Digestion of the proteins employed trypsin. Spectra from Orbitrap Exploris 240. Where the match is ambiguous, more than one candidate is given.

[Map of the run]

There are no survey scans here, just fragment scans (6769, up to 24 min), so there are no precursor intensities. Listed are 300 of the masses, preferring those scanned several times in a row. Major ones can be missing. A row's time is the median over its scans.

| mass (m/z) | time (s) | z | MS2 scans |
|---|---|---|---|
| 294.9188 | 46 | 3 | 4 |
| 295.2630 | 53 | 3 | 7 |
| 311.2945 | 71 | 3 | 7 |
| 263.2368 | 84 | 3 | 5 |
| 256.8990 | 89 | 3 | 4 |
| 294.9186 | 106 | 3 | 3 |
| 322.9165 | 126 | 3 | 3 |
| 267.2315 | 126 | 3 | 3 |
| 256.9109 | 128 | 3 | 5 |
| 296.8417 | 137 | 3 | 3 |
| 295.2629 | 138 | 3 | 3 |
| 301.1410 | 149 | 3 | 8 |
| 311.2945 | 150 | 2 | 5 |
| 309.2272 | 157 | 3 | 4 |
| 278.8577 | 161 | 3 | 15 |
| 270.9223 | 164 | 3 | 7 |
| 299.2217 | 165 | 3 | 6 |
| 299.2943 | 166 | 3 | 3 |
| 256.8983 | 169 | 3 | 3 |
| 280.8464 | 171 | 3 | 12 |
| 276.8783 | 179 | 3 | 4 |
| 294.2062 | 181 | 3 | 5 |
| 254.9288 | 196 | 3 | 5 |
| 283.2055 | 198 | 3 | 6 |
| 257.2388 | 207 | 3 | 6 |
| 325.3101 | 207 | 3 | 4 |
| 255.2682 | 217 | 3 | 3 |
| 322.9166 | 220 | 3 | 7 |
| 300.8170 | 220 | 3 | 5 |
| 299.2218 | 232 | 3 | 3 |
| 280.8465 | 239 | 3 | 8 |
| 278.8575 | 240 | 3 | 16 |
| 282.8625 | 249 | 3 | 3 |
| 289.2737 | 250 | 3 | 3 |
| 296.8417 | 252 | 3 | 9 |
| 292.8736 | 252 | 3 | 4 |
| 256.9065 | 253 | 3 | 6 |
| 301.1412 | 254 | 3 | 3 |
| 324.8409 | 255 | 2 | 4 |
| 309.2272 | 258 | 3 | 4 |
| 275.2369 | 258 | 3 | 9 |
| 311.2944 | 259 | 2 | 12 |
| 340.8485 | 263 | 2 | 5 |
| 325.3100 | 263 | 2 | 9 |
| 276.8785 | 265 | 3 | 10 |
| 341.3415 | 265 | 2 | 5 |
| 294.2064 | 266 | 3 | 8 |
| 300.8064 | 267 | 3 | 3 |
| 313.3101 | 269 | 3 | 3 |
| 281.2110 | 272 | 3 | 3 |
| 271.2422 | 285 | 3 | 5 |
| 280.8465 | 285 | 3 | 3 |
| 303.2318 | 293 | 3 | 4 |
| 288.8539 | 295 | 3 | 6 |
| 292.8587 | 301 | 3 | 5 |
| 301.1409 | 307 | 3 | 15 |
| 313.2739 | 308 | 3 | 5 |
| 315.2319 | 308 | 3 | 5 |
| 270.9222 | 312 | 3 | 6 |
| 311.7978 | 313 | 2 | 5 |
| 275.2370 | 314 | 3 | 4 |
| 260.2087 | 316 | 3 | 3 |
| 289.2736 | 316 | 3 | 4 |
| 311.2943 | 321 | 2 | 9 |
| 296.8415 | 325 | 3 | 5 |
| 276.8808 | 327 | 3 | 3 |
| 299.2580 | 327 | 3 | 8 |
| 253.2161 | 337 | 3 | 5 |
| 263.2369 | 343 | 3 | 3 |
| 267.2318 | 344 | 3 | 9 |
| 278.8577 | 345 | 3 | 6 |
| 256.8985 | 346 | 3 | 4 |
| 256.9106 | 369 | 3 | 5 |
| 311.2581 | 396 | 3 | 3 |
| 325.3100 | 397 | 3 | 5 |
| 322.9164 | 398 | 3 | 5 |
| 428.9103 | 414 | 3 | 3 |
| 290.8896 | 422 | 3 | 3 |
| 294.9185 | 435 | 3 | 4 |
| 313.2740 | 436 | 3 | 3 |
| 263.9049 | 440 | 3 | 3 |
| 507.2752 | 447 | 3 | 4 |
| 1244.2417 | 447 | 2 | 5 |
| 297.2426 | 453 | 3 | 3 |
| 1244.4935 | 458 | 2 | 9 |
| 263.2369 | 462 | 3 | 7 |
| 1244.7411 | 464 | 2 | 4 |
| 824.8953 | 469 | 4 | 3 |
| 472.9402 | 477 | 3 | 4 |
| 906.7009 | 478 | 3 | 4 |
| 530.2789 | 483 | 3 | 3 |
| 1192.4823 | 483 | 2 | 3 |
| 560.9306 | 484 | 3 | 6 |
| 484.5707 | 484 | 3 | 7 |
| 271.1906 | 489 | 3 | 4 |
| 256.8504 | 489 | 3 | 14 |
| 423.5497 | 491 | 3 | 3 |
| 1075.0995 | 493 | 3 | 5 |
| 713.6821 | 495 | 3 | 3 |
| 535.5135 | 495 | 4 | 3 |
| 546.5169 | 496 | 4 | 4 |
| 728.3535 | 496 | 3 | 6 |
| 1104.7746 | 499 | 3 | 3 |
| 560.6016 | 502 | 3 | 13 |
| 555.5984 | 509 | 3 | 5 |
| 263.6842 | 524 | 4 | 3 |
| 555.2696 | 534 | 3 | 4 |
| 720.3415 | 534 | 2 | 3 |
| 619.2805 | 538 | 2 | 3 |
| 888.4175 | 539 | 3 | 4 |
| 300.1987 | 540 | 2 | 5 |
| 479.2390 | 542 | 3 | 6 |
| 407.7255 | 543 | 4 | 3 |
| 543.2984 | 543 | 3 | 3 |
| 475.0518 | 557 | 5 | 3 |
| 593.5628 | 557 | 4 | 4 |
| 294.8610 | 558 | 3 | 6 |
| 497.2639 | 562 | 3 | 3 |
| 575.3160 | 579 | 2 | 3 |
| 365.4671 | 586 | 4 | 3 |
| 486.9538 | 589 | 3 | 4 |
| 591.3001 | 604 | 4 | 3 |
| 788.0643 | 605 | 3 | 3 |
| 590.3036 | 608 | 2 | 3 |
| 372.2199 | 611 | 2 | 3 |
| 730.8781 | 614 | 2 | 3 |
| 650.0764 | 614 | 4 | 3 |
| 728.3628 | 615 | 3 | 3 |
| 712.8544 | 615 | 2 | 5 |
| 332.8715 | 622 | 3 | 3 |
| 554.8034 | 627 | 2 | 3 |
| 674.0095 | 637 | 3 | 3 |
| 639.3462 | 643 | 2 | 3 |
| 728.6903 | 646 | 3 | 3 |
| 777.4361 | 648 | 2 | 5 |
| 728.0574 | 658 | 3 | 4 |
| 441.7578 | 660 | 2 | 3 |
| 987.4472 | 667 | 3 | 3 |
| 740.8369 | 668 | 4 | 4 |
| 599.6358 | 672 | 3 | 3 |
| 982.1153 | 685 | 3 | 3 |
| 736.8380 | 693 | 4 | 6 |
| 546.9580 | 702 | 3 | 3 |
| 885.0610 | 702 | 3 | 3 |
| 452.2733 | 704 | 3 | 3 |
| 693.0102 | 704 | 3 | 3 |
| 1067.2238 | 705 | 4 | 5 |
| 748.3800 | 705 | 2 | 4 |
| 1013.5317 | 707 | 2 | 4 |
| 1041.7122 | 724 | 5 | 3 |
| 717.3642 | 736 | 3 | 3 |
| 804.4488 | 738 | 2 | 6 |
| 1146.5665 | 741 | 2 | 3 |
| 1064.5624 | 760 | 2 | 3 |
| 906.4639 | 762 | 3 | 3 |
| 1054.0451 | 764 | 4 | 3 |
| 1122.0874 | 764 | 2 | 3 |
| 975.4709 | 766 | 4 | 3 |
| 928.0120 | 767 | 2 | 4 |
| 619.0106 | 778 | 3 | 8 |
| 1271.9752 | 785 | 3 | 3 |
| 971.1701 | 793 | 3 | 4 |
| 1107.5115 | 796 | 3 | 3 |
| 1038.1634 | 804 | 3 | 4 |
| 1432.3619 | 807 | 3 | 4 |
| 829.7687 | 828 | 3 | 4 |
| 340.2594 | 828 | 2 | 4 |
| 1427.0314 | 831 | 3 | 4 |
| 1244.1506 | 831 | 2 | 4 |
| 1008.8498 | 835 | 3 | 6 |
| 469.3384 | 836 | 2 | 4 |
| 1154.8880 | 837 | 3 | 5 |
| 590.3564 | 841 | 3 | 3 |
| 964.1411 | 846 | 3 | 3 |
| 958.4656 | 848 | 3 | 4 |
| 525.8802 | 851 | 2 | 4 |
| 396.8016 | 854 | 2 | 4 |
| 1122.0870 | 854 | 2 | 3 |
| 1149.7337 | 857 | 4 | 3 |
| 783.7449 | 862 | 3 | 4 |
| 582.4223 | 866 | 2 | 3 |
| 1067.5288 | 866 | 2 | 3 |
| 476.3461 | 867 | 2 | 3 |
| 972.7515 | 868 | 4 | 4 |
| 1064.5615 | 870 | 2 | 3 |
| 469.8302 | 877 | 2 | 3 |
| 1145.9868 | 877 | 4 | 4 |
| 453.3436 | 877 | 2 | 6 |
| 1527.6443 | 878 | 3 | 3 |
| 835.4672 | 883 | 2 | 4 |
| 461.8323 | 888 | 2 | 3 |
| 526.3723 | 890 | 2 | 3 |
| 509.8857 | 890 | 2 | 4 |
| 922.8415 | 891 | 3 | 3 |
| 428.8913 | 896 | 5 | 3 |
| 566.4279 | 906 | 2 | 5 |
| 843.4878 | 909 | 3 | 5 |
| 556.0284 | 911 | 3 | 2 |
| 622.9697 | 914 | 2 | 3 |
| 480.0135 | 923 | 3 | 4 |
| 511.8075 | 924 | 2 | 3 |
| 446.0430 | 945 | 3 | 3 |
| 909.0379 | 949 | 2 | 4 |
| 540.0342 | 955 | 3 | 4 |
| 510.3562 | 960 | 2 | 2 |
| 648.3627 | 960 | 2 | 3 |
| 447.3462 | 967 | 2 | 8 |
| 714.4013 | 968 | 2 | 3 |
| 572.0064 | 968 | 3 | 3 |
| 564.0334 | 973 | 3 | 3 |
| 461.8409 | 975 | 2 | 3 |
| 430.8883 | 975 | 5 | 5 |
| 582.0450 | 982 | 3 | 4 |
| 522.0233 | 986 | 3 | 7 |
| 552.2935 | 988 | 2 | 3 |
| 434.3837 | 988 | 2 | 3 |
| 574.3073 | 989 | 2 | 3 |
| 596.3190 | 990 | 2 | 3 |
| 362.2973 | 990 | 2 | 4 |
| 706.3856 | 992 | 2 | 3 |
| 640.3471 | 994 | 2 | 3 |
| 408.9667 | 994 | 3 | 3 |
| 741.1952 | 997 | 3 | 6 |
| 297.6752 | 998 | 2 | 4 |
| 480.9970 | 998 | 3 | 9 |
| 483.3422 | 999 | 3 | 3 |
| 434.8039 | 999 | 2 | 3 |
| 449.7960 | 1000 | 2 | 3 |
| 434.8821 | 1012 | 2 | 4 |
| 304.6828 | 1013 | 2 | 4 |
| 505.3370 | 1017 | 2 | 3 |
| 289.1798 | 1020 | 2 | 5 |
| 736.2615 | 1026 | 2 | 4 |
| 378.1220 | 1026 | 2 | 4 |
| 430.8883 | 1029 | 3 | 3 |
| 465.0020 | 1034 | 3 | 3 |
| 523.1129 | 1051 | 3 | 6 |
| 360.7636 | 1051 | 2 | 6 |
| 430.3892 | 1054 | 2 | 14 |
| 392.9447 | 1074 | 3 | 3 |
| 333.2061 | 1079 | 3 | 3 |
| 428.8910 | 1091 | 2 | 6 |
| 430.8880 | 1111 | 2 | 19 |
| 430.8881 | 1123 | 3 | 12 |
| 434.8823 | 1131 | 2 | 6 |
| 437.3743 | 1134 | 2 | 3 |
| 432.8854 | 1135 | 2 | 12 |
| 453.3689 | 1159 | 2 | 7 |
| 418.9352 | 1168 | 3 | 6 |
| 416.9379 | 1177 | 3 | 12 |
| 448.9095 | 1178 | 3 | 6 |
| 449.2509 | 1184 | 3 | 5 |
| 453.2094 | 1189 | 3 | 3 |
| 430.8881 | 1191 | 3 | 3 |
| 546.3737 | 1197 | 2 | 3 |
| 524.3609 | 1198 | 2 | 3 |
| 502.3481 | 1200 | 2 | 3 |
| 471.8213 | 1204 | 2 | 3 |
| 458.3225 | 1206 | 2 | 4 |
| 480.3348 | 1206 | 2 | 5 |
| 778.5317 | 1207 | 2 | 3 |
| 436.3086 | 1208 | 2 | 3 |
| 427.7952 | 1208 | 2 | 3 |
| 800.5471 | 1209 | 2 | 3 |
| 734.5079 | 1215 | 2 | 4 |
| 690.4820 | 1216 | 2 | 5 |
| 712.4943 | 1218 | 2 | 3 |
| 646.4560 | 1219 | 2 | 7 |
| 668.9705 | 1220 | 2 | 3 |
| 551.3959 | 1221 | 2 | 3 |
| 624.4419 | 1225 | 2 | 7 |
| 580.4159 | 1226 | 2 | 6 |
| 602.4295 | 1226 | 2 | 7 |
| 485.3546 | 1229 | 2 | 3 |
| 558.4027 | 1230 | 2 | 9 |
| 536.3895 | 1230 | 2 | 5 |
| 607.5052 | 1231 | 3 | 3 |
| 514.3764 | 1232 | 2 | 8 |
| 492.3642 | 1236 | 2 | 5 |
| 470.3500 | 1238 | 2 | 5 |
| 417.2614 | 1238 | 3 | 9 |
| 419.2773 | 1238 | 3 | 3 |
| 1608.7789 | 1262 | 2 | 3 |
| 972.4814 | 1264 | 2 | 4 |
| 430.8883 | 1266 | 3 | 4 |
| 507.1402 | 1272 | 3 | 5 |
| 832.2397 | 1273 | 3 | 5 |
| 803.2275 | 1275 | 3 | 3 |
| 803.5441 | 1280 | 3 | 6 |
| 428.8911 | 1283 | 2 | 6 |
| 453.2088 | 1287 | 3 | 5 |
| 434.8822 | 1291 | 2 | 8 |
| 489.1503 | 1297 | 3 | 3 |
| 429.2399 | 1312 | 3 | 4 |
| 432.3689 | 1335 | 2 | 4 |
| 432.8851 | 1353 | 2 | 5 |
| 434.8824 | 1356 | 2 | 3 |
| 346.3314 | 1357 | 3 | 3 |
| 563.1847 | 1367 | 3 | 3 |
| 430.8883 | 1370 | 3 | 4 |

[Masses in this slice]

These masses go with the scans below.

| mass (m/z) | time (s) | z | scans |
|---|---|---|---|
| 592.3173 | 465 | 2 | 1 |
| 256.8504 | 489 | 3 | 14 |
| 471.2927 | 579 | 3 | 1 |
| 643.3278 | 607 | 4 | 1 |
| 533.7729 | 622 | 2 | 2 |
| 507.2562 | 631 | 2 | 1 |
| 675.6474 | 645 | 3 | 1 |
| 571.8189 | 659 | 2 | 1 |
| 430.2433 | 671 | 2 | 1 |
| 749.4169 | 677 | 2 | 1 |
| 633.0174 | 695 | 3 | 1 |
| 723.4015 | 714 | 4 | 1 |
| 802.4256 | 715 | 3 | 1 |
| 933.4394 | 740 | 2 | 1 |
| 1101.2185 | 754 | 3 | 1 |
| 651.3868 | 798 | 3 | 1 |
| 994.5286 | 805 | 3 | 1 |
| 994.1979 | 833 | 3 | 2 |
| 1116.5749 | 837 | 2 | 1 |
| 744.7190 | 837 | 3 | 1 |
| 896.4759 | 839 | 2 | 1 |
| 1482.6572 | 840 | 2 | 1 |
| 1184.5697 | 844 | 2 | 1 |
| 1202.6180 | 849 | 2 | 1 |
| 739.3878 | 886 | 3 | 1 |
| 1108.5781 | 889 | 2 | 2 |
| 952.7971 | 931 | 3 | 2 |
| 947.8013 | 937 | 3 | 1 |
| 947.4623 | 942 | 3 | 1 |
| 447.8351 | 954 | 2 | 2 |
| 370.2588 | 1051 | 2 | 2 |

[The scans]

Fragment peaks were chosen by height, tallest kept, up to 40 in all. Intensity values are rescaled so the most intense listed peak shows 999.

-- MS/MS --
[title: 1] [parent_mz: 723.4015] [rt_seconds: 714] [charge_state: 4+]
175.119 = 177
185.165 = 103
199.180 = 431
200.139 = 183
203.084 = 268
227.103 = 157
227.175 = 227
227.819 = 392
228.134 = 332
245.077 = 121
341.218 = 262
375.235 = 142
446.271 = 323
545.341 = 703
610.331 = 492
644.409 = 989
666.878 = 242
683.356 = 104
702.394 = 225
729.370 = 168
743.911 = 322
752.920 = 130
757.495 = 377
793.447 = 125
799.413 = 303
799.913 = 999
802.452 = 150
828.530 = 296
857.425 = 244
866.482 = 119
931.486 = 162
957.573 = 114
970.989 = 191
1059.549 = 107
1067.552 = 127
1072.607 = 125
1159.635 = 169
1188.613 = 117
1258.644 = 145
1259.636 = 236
Putative IDs:
1. TFKRPIYAGNAIATVQSDEAIVVATVR (0.99)
What each peak is: y1 175.12, int. VQ-28 200.14, int. VQ 228.13, int. DE 245.08, y3 375.24, y4 446.27, y5 545.34, b11(2+) 610.33, y6 644.41, b12(2+) 666.88, b13(2+) 702.39, b14-18(2+) 743.91, b14(2+) 752.92, y7 757.50, b15-18(2+) 793.45, b15(2+) 802.45, y8 828.53, b16(2+) 866.48, y9 957.57, b20(2+) 1067.55, y10 1072.61, y11 1159.64

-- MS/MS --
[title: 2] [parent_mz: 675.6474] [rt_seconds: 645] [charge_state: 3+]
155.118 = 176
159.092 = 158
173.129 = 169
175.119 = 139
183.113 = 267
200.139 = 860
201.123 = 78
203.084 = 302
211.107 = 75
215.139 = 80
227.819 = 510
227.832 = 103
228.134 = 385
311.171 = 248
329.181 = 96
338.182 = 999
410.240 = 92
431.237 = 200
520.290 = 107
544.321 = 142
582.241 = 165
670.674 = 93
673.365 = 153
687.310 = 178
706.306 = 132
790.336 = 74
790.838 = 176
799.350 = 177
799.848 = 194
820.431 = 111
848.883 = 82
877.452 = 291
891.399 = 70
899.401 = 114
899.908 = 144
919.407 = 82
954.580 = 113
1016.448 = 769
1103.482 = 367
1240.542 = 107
Putative IDs:
1. NLTVWGNHSPTMYADYR (0.99)
What each peak is: immonium W 159.09, int. TV-28 173.13, y1 175.12, int. TV-18 183.11, a2 200.14, int. TV 201.12, b2-17 211.11, int. LT 215.14, b2 228.13, b3-18 311.17, b3 329.18, y2 338.18, b4-18 410.24, y5 687.31, y12(2+) 706.31, y13-18(2+) 790.34, y13-17(2+) 790.84, y13(2+) 799.35, y13(2+)+i 799.85, y14(2+) 848.88, y15(2+) 899.40, y15(2+)+i 899.91, y7 919.41, y8 1016.45, y9 1103.48, y10 1240.54

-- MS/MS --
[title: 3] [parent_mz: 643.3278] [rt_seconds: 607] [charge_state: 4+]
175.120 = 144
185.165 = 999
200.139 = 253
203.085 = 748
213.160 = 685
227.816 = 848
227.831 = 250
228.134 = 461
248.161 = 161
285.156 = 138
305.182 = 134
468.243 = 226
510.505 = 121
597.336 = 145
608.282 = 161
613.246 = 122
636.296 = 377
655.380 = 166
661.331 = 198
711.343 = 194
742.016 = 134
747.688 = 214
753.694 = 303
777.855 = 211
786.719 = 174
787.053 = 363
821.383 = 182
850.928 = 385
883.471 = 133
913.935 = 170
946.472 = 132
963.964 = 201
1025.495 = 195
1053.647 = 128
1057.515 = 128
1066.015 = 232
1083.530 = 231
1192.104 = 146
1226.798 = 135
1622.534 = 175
Putative IDs:
1. VLVQGFTGKN(+0.98)GTFHSEQSIAYGTK (0.75)
What each peak is: a2 185.17, b2 213.16, y2 248.16, int. VQG 285.16, y3 305.18, y4 468.24, y21(3+) 753.69, y22(3+) 786.72, y22(3+)+i 787.05, y18(2+) 963.96, y20(2+) 1066.02, y10 1083.53

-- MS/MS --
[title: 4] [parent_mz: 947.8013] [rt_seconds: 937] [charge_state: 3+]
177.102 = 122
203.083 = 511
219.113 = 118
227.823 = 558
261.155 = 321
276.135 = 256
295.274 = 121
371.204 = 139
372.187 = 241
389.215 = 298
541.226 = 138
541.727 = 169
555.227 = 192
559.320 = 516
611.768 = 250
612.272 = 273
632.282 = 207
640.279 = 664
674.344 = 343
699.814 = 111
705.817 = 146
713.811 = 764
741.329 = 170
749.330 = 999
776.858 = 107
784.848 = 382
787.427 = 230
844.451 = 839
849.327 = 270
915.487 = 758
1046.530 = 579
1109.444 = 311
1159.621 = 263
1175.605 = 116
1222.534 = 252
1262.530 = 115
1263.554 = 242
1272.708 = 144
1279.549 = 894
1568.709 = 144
Putative IDs:
1. FPDPM(+15.99)MNPYLGFAALLMAGIDGIQNK with an M+1 precursor (0.30)
2. FPDPM(+15.99)MNPYLGFAALLMAGLDGIQNK with an M+1 precursor (0.30)
3. FPDPMM(+15.99)NPYLGFAALLMAGIDGIQNK with an M+1 precursor (0.25)
4. PFDPM(+15.99)MNPYLGFAALLMAGIDGIQNK with an M+1 precursor (0.10)
What each peak is under the best match: int. MA 203.08, int. FA 219.11, y2 261.16, int. GFA 276.14, y3-18 371.20, y3-17 372.19, y3 389.22, y5 559.32, y6 674.34, y7 787.43, y8 844.45, b7 849.33, y9 915.49, y10 1046.53, b9 1109.44, y11 1159.62, b10 1222.53, b11-17 1262.53, y12 1272.71, b11 1279.55, b14 1568.71

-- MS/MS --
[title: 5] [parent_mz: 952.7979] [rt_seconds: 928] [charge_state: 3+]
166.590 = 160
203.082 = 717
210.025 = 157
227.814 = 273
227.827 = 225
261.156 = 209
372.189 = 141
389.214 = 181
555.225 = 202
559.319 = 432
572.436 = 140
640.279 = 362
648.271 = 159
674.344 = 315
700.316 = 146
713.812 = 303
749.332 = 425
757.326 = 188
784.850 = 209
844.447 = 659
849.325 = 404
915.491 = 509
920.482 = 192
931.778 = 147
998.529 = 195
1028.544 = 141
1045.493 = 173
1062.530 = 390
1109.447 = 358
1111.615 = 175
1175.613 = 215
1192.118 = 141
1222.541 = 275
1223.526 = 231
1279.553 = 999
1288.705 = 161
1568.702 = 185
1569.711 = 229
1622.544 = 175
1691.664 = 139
Putative IDs:
1. FPDPM(+15.99)MNPYLGFAALLM(+15.99)AGIDGIQNK (0.30)
2. FPDPM(+15.99)MNPYLGFAALLM(+15.99)AGLDGIQNK (0.25)
3. FPDPMM(+15.99)NPYLGFAALLM(+15.99)AGIDGIQNK (0.20)
4. PFDPM(+15.99)MNPYLGFAALLM(+15.99)AGIDGIQNK (0.20)
What each peak is under the best match: y2 261.16, y3-17 372.19, y3 389.21, y5 559.32, y6 674.34, y8 844.45, b7 849.33, y9 915.49, y10-64 998.53, y10-17 1045.49, y10 1062.53, b9 1109.45, y11-64 1111.62, y11 1175.61, b10 1222.54, b11 1279.55, y12 1288.71, b14 1568.70, b14+i 1569.71

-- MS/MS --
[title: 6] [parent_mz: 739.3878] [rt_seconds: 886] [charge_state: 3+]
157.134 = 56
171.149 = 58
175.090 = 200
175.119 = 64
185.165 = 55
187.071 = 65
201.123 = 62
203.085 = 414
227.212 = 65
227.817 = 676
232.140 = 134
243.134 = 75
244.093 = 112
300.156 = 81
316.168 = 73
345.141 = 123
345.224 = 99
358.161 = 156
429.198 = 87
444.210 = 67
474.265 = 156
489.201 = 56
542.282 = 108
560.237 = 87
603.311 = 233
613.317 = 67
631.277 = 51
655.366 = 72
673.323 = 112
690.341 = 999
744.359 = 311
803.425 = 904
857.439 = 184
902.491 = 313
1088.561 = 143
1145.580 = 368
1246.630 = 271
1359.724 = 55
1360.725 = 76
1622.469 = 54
Putative IDs:
1. AMLEDIAILTGGEVISEELGR (0.99)
What each peak is: a2 175.09, y1 175.12, int. GE 187.07, int. IS 201.12, b2 203.09, y2 232.14, int. LE 243.13, int. GGE 244.09, int. DIA 300.16, b3 316.17, int. TGGE 345.14, y3 345.22, int. LED 358.16, int. EDIA 429.20, y4 474.27, int. MLED 489.20, b5 560.24, y5 603.31, b6 673.32, y6 690.34, b7 744.36, y7 803.43, b8 857.44, y8 902.49, y10 1088.56, y11 1145.58, y12 1246.63, y13 1359.72, y13+i 1360.73

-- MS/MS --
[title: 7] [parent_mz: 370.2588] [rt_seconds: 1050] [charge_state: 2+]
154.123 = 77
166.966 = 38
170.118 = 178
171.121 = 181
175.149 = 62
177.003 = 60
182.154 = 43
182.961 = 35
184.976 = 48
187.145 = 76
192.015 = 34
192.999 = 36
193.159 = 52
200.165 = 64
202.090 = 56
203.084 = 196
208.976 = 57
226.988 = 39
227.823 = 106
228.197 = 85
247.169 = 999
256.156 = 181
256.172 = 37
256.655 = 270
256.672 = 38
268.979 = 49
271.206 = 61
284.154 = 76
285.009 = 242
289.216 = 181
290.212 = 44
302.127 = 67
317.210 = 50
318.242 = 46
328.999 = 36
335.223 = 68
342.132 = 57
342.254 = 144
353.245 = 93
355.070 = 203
Putative IDs: not identified

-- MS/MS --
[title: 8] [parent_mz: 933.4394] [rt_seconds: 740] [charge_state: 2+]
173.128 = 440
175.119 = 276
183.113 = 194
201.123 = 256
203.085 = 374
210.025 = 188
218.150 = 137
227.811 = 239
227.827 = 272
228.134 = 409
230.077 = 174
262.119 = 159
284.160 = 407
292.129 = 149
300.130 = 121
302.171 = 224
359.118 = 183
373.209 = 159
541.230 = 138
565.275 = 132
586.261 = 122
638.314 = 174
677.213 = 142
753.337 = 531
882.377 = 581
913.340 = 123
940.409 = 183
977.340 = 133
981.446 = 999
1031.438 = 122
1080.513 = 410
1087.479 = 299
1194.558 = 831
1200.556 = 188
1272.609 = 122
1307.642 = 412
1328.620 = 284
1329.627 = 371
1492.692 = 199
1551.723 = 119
Putative IDs:
1. SINDELNVVEGMQFDR (0.99)
What each peak is: a2 173.13, y1 175.12, b2-18 183.11, b2 201.12, int. IN 228.13, int. ND 230.08, int. NDE 359.12, b5-18 541.23, y4 565.28, y6 753.34, y7 882.38, y8 981.45, y9 1080.51, y10 1194.56, y11 1307.64, y13 1551.72

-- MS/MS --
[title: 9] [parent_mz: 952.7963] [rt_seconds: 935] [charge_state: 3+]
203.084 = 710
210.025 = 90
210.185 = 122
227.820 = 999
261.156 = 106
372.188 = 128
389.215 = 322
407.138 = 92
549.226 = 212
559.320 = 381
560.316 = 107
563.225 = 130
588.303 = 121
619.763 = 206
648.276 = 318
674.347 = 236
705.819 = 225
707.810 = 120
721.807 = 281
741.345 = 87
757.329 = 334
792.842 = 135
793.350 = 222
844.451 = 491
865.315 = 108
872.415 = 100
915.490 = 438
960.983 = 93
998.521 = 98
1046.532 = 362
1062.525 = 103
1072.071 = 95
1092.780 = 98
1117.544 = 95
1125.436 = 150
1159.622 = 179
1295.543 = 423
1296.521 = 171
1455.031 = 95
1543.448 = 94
Putative IDs:
1. FPDPM(+15.99)M(+15.99)NPYLGFAALLMAGIDGIQNK (0.45)
2. FPDPM(+15.99)M(+15.99)NPYLGFAALLMAGLDGIQNK (0.45)
The sequence fits with Ile and with Leu.
What each peak is under the best match: y2 261.16, y3-17 372.19, y3 389.22, y5 559.32, y6 674.35, y8 844.45, b7 865.32, y9 915.49, y10 1046.53, b9 1125.44, y11 1159.62, b11 1295.54

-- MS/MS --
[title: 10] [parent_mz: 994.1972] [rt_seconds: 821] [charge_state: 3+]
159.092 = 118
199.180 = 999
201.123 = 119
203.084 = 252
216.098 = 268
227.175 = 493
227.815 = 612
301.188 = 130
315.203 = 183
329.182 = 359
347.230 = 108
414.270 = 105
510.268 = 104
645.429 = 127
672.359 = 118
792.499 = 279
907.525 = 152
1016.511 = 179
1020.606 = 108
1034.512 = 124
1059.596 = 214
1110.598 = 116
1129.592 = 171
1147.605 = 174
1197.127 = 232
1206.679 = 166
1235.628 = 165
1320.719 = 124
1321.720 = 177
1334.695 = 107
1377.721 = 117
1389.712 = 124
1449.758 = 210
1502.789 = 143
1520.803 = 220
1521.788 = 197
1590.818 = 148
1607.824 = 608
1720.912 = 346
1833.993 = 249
Putative IDs:
1. ILSGAFTAGDTILISAENGELDFGKLKLS (0.99)
What each peak is: a2 199.18, y2-18 201.12, int. SGA 216.10, b2 227.18, int. LSGA 329.18, y3 347.23, y6 645.43, y7 792.50, y8 907.53, b11-18 1016.51, y9 1020.61, b11 1034.51, y21(2+) 1110.60, b12-18 1129.59, b12 1147.61, y11 1206.68, y12 1320.72, y12+i 1321.72, y27(2+) 1377.72, y13 1449.76, y14-18 1502.79, y14 1520.80, y15-17 1590.82, y15 1607.82, y16 1720.91, y17 1833.99

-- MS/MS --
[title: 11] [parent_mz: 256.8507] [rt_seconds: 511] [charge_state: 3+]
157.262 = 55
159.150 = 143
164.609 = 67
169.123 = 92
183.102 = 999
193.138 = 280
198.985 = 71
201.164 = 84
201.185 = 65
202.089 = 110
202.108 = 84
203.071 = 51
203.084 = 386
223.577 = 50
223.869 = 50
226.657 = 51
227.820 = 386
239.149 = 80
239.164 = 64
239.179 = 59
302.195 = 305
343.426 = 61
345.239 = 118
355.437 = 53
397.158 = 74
Putative IDs: no confident match

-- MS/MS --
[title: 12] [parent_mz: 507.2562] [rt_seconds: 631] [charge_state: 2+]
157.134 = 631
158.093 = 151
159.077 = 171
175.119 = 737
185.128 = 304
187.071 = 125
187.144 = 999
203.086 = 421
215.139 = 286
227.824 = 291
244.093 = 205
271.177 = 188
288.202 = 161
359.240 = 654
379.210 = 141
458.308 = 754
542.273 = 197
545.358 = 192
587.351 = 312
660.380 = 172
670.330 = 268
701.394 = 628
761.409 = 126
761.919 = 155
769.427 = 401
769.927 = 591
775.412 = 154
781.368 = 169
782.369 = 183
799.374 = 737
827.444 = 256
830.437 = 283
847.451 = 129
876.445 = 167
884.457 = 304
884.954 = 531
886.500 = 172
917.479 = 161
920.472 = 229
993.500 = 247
Putative IDs:
1. TLEQYFGR (0.99)
What each peak is: y1-17 158.09, y1 175.12, a2 187.14, b2 215.14, y3 379.21, y4 542.27, y5 670.33, y6-18 781.37, b6 782.37, y6 799.37

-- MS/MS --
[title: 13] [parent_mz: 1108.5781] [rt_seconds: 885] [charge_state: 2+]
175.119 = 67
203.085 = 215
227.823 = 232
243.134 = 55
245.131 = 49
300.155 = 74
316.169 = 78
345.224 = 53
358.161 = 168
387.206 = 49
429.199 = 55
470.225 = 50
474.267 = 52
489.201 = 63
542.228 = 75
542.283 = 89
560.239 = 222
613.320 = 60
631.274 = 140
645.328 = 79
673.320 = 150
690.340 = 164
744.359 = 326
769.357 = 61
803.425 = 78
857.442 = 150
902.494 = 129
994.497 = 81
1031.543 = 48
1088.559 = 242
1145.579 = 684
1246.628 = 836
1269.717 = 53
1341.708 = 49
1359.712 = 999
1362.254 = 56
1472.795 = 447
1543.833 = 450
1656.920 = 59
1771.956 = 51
Same neutral mass as scan 6, at another charge and at about the same time. Shared peaks include scan 6's y4, y6, y7, y8, y10, y11, y12 and y13.
Putative IDs:
1. AMLEDIAILTGGEVISEELGR (0.99)
What each peak is: y1 175.12, b2 203.09, int. LE 243.13, int. ML 245.13, int. DIA 300.16, b3 316.17, y3 345.22, int. LED 358.16, int. EDIA 429.20, y4 474.27, int. MLED 489.20, b5-18 542.23, b5 560.24, a6 645.33, b6 673.32, y6 690.34, b7 744.36, y7 803.43, b8 857.44, y8 902.49, y9 1031.54, y10 1088.56, y11 1145.58, y12 1246.63, y13-18 1341.71, y13 1359.71, y14 1472.80, y15 1543.83, y16 1656.92, y17 1771.96

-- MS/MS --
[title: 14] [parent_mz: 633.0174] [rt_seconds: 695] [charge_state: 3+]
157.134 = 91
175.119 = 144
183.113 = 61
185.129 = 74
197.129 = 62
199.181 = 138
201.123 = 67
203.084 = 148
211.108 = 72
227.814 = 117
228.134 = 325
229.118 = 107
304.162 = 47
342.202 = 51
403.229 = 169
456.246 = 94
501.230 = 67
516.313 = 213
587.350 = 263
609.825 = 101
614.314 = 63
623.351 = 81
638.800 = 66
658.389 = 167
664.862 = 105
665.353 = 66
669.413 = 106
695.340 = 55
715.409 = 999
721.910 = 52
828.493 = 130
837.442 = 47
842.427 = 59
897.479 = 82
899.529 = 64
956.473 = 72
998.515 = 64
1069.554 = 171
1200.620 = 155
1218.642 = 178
Putative IDs:
1. INLDLKGDEAIGAAIVER (0.99)
What each peak is: int. AI-28 157.13, y1 175.12, int. AI 185.13, int. LD-28 201.12, b2-17 211.11, b2 228.13, int. LD 229.12, y2 304.16, int. LDL 342.20, y3 403.23, b4 456.25, y4 516.31, y5 587.35, y6 658.39, y13(2+) 664.86, y7 715.41, y8 828.49, y9 899.53, b9 998.52, b10 1069.55, y12 1200.62

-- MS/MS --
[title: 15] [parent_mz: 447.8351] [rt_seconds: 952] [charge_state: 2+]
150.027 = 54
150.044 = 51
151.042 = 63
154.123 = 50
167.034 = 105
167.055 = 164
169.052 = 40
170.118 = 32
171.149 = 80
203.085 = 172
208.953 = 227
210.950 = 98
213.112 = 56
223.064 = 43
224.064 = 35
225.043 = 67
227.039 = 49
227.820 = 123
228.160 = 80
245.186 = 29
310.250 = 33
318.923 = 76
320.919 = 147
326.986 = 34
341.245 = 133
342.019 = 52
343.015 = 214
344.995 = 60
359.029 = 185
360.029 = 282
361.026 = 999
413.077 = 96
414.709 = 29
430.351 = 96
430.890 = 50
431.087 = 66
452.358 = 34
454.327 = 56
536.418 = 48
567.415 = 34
Putative IDs: not identified

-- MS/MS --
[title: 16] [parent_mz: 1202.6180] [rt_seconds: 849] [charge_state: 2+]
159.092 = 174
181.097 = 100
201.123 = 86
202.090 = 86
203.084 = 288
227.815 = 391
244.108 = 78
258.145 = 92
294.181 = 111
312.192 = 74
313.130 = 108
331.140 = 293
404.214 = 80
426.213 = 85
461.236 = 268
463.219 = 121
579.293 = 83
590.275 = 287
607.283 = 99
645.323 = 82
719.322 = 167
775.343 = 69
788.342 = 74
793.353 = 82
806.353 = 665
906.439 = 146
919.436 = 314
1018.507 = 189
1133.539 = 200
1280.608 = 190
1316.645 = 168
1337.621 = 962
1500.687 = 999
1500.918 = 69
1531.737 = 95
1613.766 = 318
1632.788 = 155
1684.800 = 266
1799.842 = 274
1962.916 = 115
Putative IDs:
1. LFPTISLTGSAGYASTDLSDLFK (0.60)
What each peak is: y2 294.18, y12 1316.65, y15 1531.74, y16 1632.79
Another precursor seems to contribute: WGSLYDALYGFDVISEEGGAEK/2 at m/z 1203.56, with b2 244.11, b3 331.14, y4 404.21, y5 461.24, y6 590.28, b5 607.28, y7 719.32, b7 793.35, y8 806.35, b8 906.44, y9 919.44, y10 1018.51, y11 1133.54, y12 1280.61, y13 1337.62, y14 1500.69, y15 1613.77, y16 1684.80, y17 1799.84

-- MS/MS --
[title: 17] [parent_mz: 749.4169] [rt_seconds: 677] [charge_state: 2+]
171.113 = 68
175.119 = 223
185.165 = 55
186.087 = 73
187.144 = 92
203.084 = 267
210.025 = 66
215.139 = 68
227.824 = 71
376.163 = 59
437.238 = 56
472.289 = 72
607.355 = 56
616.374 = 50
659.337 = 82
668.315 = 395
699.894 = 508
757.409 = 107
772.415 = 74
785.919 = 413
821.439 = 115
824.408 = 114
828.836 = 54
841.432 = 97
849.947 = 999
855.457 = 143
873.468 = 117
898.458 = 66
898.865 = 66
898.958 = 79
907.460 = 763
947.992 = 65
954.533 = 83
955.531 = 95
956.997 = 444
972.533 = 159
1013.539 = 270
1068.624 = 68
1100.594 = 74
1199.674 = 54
Putative IDs:
1. IGQVDAITLDPVTR (0.90)
What each peak is: b2 171.11, y1 175.12, y4 472.29, y10 1100.59, y11 1199.67
Another precursor seems to contribute: ITVSKENTVIVDGAGDANQIAERVTQIR/4 at m/z 750.15, with b2 215.14, y5 616.37, b7 772.42, b8 873.47, b9 972.53

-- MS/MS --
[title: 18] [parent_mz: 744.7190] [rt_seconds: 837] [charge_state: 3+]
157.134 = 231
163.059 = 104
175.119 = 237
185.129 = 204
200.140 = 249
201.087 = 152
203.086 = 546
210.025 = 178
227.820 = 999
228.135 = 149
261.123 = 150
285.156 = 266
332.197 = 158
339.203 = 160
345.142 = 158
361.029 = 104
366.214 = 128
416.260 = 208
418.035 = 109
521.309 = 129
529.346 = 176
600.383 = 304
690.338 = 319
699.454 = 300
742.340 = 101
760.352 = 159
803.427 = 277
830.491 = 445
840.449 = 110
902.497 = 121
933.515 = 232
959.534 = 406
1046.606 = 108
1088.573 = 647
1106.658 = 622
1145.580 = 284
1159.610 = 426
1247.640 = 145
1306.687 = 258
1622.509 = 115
Against scan 13, the neutral mass is about 15.99 Da heavier. The peaks in common include scan 13's y1, y6, y7, y8, y10 and y11. Shifted by that mass: scan 13's b7 to 760.35.
Putative IDs:
1. AM(+15.99)LEDIAILTGGEVISEELGR (0.90)
What each peak is: y1 175.12, int. TGGE 345.14, y6 690.34, b7-18 742.34, b7 760.35, y7 803.43, y8 902.50, y10 1088.57, y11 1145.58

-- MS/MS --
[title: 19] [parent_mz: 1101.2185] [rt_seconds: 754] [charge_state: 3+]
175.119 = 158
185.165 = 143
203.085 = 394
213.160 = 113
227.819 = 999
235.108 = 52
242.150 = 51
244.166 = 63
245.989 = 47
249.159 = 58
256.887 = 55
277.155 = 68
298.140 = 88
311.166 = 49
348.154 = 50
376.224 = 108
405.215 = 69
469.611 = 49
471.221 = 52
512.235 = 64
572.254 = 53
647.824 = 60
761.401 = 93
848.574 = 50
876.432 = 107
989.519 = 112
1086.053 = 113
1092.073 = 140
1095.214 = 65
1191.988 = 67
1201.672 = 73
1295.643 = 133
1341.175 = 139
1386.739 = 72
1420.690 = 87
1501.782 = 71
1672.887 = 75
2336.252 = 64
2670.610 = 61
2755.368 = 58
Putative IDs:
1. VIYASSPAEVDYTAYGIDNALVIDNTGKWR (0.90)
What each peak is: y1 175.12, a2 185.17, b2 213.16, int. PAE 298.14, b3 376.22, int. AYGI 405.22, int. PAEVD 512.24, y6 761.40, y7 876.43, y8 989.52, p-18(3+) 1095.21, y10 1201.67, y24(2+) 1341.18, y12 1386.74, y13 1501.78

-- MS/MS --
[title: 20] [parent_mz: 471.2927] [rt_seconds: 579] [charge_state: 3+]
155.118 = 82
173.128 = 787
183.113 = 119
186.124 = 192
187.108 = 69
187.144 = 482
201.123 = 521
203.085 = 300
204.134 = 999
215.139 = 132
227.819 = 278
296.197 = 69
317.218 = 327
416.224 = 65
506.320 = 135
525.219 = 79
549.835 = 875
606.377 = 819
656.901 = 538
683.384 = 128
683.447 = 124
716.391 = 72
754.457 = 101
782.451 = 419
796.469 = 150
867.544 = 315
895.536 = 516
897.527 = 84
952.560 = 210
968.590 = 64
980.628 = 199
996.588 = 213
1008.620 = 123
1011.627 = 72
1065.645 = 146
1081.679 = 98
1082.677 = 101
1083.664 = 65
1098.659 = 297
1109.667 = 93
Putative IDs:
1. VTISTARPGIVIGK (0.99)
What each peak is: a2 173.13, b2-18 183.11, y2-18 186.12, y2-17 187.11, int. TI-28 187.14, b2 201.12, y2 204.13, int. TI 215.14, b3-18 296.20, y3 317.22, int. STAR 416.22, y10(2+) 506.32, y11(2+) 549.84, y12(2+) 606.38, y13(2+) 656.90, y7 683.45, a10 968.59, b10 996.59, y10 1011.63, y11 1098.66

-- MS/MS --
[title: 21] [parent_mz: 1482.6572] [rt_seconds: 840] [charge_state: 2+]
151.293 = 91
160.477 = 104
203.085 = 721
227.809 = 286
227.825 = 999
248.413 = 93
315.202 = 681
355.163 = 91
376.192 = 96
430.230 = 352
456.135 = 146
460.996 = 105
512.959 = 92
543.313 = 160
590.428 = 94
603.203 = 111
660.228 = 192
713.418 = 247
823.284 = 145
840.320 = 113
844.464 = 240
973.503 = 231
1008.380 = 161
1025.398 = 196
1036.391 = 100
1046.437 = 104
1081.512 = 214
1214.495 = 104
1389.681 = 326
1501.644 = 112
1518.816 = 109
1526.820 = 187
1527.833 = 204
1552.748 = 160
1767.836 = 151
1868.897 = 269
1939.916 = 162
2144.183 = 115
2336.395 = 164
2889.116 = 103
Putative IDs:
1. NGEGNFGYNAATSQYGDMLEMGILDPAK with an M+1 precursor (0.90)
What each peak is: y3 315.20, y4 430.23, y5 543.31, y7 713.42, y8 844.46, y9 973.50, y13 1389.68, y14 1552.75, y16 1767.84, y17 1868.90, y18 1939.92

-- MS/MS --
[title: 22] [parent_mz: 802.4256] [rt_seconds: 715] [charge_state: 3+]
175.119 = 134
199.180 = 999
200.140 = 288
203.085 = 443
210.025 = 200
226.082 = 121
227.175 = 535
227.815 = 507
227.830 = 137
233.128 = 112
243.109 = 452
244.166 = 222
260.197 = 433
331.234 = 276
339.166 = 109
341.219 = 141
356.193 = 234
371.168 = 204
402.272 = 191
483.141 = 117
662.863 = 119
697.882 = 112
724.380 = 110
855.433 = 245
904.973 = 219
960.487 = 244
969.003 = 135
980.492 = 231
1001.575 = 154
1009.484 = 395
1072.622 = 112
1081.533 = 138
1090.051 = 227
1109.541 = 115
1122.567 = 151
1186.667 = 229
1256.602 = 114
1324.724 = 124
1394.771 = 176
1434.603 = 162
Putative IDs:
1. ILNQQVDAEAHNAMLNQLAAKL (0.99)
What each peak is: a2 199.18, int. AK 200.14, int. AM 203.09, b2 227.18, int. NQ 243.11, y2 260.20, y3 331.23, b3 341.22, int. LNQ 356.19, int. NQQ 371.17, y4 402.27, y13(2+) 697.88, y16(2+) 855.43, y17(2+) 904.97, y18-17(2+) 960.49, y18(2+) 969.00, y9 1001.58, y10 1072.62, y20-17(2+) 1081.53, y20(2+) 1090.05, y11 1186.67, y13 1394.77

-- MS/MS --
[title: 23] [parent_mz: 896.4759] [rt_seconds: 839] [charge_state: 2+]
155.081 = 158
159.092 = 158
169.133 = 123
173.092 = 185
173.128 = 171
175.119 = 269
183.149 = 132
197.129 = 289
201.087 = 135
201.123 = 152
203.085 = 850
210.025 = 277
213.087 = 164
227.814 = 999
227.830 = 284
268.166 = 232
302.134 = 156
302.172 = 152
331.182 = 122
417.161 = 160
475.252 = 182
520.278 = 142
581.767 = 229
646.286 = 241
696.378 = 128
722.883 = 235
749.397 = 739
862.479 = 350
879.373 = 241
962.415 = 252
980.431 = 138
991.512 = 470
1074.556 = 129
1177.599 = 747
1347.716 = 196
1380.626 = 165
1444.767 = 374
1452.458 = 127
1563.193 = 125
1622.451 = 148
Putative IDs:
1. VTFPGLWELPFGTTAR (0.99)
What each peak is: immonium W 159.09, a2 173.13, y1 175.12, b2 201.12, int. PGL 268.17, y13(2+) 722.88, y7 749.40, y8 862.48, y9 991.51, y10 1177.60, y12 1347.72, y13 1444.77

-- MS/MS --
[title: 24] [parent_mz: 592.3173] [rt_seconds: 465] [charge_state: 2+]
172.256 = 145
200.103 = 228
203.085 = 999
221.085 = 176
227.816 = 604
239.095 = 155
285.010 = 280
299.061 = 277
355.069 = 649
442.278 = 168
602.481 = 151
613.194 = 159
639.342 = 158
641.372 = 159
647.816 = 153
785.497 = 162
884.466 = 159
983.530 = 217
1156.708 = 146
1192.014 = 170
Putative IDs:
1. AQVQDQAPAVR with an M+1 precursor (0.90)
What each peak is: b2 200.10, y4 442.28, y6 641.37, y8 884.47, y9 983.53

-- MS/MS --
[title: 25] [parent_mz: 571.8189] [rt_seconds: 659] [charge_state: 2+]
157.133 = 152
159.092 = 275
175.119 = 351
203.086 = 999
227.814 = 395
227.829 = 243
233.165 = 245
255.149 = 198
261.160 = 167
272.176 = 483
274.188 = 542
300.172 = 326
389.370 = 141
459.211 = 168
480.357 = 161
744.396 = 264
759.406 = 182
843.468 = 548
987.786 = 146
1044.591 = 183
Putative IDs:
1. WLVAQGVDVR (0.90)
What each peak is: immonium W 159.09, y1 175.12, a2 272.18, y2 274.19, b2 300.17, y7 744.40, y8 843.47

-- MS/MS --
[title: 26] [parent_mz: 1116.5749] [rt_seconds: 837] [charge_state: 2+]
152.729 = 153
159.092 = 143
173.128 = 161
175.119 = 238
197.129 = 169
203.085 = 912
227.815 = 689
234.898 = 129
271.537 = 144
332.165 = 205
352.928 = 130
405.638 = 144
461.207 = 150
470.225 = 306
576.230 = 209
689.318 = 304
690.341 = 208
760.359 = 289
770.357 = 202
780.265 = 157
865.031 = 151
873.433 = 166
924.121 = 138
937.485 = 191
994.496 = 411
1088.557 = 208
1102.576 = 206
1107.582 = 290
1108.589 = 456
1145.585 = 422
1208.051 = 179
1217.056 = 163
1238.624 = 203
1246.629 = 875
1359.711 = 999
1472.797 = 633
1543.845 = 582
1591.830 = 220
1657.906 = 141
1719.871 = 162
Same neutral mass as scan 18, in a different charge state and at about the same time. The peaks in common include scan 18's b7, y1, y6, y10 and y11.
Putative IDs:
1. AM(+15.99)LEDIAILTGGEVISEELGR (0.99)
What each peak is: y1 175.12, b3 332.17, b4 461.21, b5 576.23, b6 689.32, y6 690.34, b7 760.36, b8 873.43, y10 1088.56, p-18(2+) 1107.58, y11 1145.59, y12 1246.63, y13 1359.71, y14 1472.80, y15 1543.85

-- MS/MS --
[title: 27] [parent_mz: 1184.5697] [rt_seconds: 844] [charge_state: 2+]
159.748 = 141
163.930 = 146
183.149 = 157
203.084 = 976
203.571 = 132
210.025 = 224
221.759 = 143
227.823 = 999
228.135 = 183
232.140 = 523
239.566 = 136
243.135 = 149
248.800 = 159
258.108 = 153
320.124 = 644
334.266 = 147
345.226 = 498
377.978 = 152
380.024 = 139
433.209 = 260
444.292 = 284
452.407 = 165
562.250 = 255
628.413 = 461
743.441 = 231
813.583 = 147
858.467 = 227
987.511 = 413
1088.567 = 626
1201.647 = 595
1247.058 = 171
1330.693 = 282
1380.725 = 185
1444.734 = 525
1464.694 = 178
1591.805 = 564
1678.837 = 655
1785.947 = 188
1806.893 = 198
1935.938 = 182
Putative IDs:
1. GDFLEQSFNELTEDDIAVIGR (0.99)
What each peak is: y2 232.14, int. LE 243.14, int. EQ 258.11, b3 320.12, y3 345.23, b4 433.21, y4 444.29, b5 562.25, y6 628.41, y7 743.44, y8 858.47, y9 987.51, y10 1088.57, y11 1201.65, y12 1330.69, y13 1444.73, y14 1591.81, y15 1678.84, y16 1806.89, y17 1935.94

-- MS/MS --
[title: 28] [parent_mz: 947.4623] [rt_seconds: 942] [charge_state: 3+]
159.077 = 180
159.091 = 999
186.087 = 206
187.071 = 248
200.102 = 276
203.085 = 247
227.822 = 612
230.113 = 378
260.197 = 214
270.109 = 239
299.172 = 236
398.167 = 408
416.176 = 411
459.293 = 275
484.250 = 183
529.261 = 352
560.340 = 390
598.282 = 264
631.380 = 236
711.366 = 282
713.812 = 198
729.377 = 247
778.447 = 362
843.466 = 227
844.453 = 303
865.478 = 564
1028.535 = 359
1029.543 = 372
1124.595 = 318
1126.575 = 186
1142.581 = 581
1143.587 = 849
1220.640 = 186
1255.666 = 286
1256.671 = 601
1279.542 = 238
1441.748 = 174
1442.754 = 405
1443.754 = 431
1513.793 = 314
Putative IDs:
1. FPDPM(+15.99)MNPYLGFAALLMAGIDGIQNK (0.20)
2. FPDPM(+15.99)MNPYLGFAALLMAGLDGIQNK (0.20)
3. FPDPMM(+15.99)NPYLGFAALLMAGIDGIQNK (0.15)
What each peak is under the best match: y8 844.45, y10-18 1028.54, y10-18+i 1029.54, y11-17 1142.58, y12-17 1255.67, b11 1279.54

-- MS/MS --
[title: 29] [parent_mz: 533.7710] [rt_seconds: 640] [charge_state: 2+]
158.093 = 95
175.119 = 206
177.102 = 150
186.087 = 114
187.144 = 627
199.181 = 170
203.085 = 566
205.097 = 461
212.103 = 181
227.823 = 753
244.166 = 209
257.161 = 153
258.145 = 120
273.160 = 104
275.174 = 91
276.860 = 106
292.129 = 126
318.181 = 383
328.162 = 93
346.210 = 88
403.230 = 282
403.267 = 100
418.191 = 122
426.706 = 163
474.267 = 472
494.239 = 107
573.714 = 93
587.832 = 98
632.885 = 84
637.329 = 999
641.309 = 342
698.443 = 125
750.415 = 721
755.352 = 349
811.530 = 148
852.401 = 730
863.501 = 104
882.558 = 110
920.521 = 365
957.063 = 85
Putative IDs:
1. TLPNFMTSR (0.99)
What each peak is: y1-17 158.09, y1 175.12, a2 187.14, y7-17(2+) 418.19, y7(2+) 426.71, y4 494.24, y5 641.31, y6 755.35, y7 852.40

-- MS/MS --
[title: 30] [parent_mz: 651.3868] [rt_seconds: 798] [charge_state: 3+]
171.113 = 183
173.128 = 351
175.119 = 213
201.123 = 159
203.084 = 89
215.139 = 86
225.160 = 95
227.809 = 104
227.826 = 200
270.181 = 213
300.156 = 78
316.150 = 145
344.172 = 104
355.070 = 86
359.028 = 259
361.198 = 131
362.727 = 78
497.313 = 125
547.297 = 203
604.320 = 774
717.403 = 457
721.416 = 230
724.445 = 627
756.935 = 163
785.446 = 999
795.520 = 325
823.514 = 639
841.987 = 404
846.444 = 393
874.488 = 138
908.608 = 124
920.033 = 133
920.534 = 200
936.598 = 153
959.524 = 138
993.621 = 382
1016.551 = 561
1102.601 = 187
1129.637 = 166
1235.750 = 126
Putative IDs:
1. RLGVIGAGVIGLELGSVWR (0.99)
What each peak is: int. LG 171.11, y1 175.12, int. LGV 270.18, int. GLE 300.16, y2-17 344.17, y2 361.20, b8(2+) 362.73, b11(2+) 497.31, y4 547.30, y5 604.32, y6 717.40, b8 724.45, a9 795.52, b9 823.51, y17(2+) 841.99, y7 846.44, a10 908.61, b10 936.60, y8 959.52, b11 993.62, y9 1016.55, y10 1129.64, b13 1235.75

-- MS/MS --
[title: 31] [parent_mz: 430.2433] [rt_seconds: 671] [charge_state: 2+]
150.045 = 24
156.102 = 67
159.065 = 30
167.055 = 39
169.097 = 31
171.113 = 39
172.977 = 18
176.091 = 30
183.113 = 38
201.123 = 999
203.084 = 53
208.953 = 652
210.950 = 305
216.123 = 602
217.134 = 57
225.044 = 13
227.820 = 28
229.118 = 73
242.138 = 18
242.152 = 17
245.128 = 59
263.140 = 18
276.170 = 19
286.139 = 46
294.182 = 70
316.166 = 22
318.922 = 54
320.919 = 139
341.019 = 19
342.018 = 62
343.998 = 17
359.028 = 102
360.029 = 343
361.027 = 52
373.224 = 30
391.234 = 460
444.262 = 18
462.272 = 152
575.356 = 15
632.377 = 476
Putative IDs: none found

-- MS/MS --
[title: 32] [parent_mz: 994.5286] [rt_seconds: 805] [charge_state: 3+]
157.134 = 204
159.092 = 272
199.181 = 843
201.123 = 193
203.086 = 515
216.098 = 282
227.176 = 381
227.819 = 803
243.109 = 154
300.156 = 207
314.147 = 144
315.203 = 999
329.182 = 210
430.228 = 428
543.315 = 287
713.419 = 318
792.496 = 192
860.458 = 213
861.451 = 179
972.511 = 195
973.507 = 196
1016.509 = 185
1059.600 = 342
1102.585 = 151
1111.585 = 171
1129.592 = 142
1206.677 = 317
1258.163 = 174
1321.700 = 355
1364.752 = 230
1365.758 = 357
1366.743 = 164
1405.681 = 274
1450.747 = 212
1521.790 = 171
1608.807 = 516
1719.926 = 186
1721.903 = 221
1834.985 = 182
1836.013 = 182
Compared with scan 10, this peptide measures about 0.99 Da heavier. Recurring here: scan 10's b2, y7 and y11. Moved by the same mass: that scan's y12 to 1321.70, y13 to 1450.75, y14 to 1521.79, y15 to 1608.81, y16 to 1721.90.
Putative IDs:
1. ILSGAFTAGDTILISAEN(+0.98)GELDFGKLKLS (0.90)
What each peak is: a2 199.18, y2-18 201.12, int. SGA 216.10, b2 227.18, int. GEL 300.16, int. LSGA 329.18, y7 792.50, y16(2+) 861.45, b11-18 1016.51, y21-17(2+) 1102.59, b12-18 1129.59, y11 1206.68, y12 1321.70, y13 1450.75, y14 1521.79, y15 1608.81, y16 1721.90, y17 1834.99

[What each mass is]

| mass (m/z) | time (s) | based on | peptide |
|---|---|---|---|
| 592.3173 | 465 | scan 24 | AQVQDQAPAVR with an M+1 precursor |
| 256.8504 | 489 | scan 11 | no label |
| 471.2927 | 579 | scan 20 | VTISTARPGIVIGK |
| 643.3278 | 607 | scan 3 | VLVQGFTGKN(+0.98)GTFHSEQSIAYGTK (uncertain) |
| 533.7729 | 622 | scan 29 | TLPNFMTSR |
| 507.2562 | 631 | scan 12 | TLEQYFGR |
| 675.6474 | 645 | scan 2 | NLTVWGNHSPTMYADYR |
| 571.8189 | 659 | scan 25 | WLVAQGVDVR |
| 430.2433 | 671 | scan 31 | no label |
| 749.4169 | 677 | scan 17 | IGQVDAITLDPVTR |
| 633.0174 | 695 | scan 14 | INLDLKGDEAIGAAIVER |
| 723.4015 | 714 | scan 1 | TFKRPIYAGNAIATVQSDEAIVVATVR |
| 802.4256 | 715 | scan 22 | ILNQQVDAEAHNAMLNQLAAKL |
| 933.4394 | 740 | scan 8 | SINDELNVVEGMQFDR |
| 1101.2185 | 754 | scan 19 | VIYASSPAEVDYTAYGIDNALVIDNTGKWR |
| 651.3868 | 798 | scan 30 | RLGVIGAGVIGLELGSVWR |
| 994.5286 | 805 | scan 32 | ILSGAFTAGDTILISAEN(+0.98)GELDFGKLKLS |
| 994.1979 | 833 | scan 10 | ILSGAFTAGDTILISAENGELDFGKLKLS |
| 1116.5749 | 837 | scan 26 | AM(+15.99)LEDIAILTGGEVISEELGR |
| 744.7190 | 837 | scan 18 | AM(+15.99)LEDIAILTGGEVISEELGR |
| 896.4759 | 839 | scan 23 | VTFPGLWELPFGTTAR |
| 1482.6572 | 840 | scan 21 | NGEGNFGYNAATSQYGDMLEMGILDPAK with an M+1 precursor |
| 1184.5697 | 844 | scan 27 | GDFLEQSFNELTEDDIAVIGR |
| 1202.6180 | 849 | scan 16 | LFPTISLTGSAGYASTDLSDLFK (uncertain) |
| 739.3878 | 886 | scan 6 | AMLEDIAILTGGEVISEELGR |
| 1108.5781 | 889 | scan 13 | AMLEDIAILTGGEVISEELGR |
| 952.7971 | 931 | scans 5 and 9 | FPDPM(+15.99)M(+15.99)NPYLGFAALLMAGIDGIQNK (I or L uncertain) |
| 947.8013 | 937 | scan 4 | FPDPM(+15.99)MNPYLGFAALLMAGIDGIQNK with an M+1 precursor (site uncertain) |
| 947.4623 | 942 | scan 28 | FPDPM(+15.99)MNPYLGFAALLMAGIDGIQNK (only a guess) |
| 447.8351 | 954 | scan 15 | no label |
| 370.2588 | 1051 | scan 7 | no label |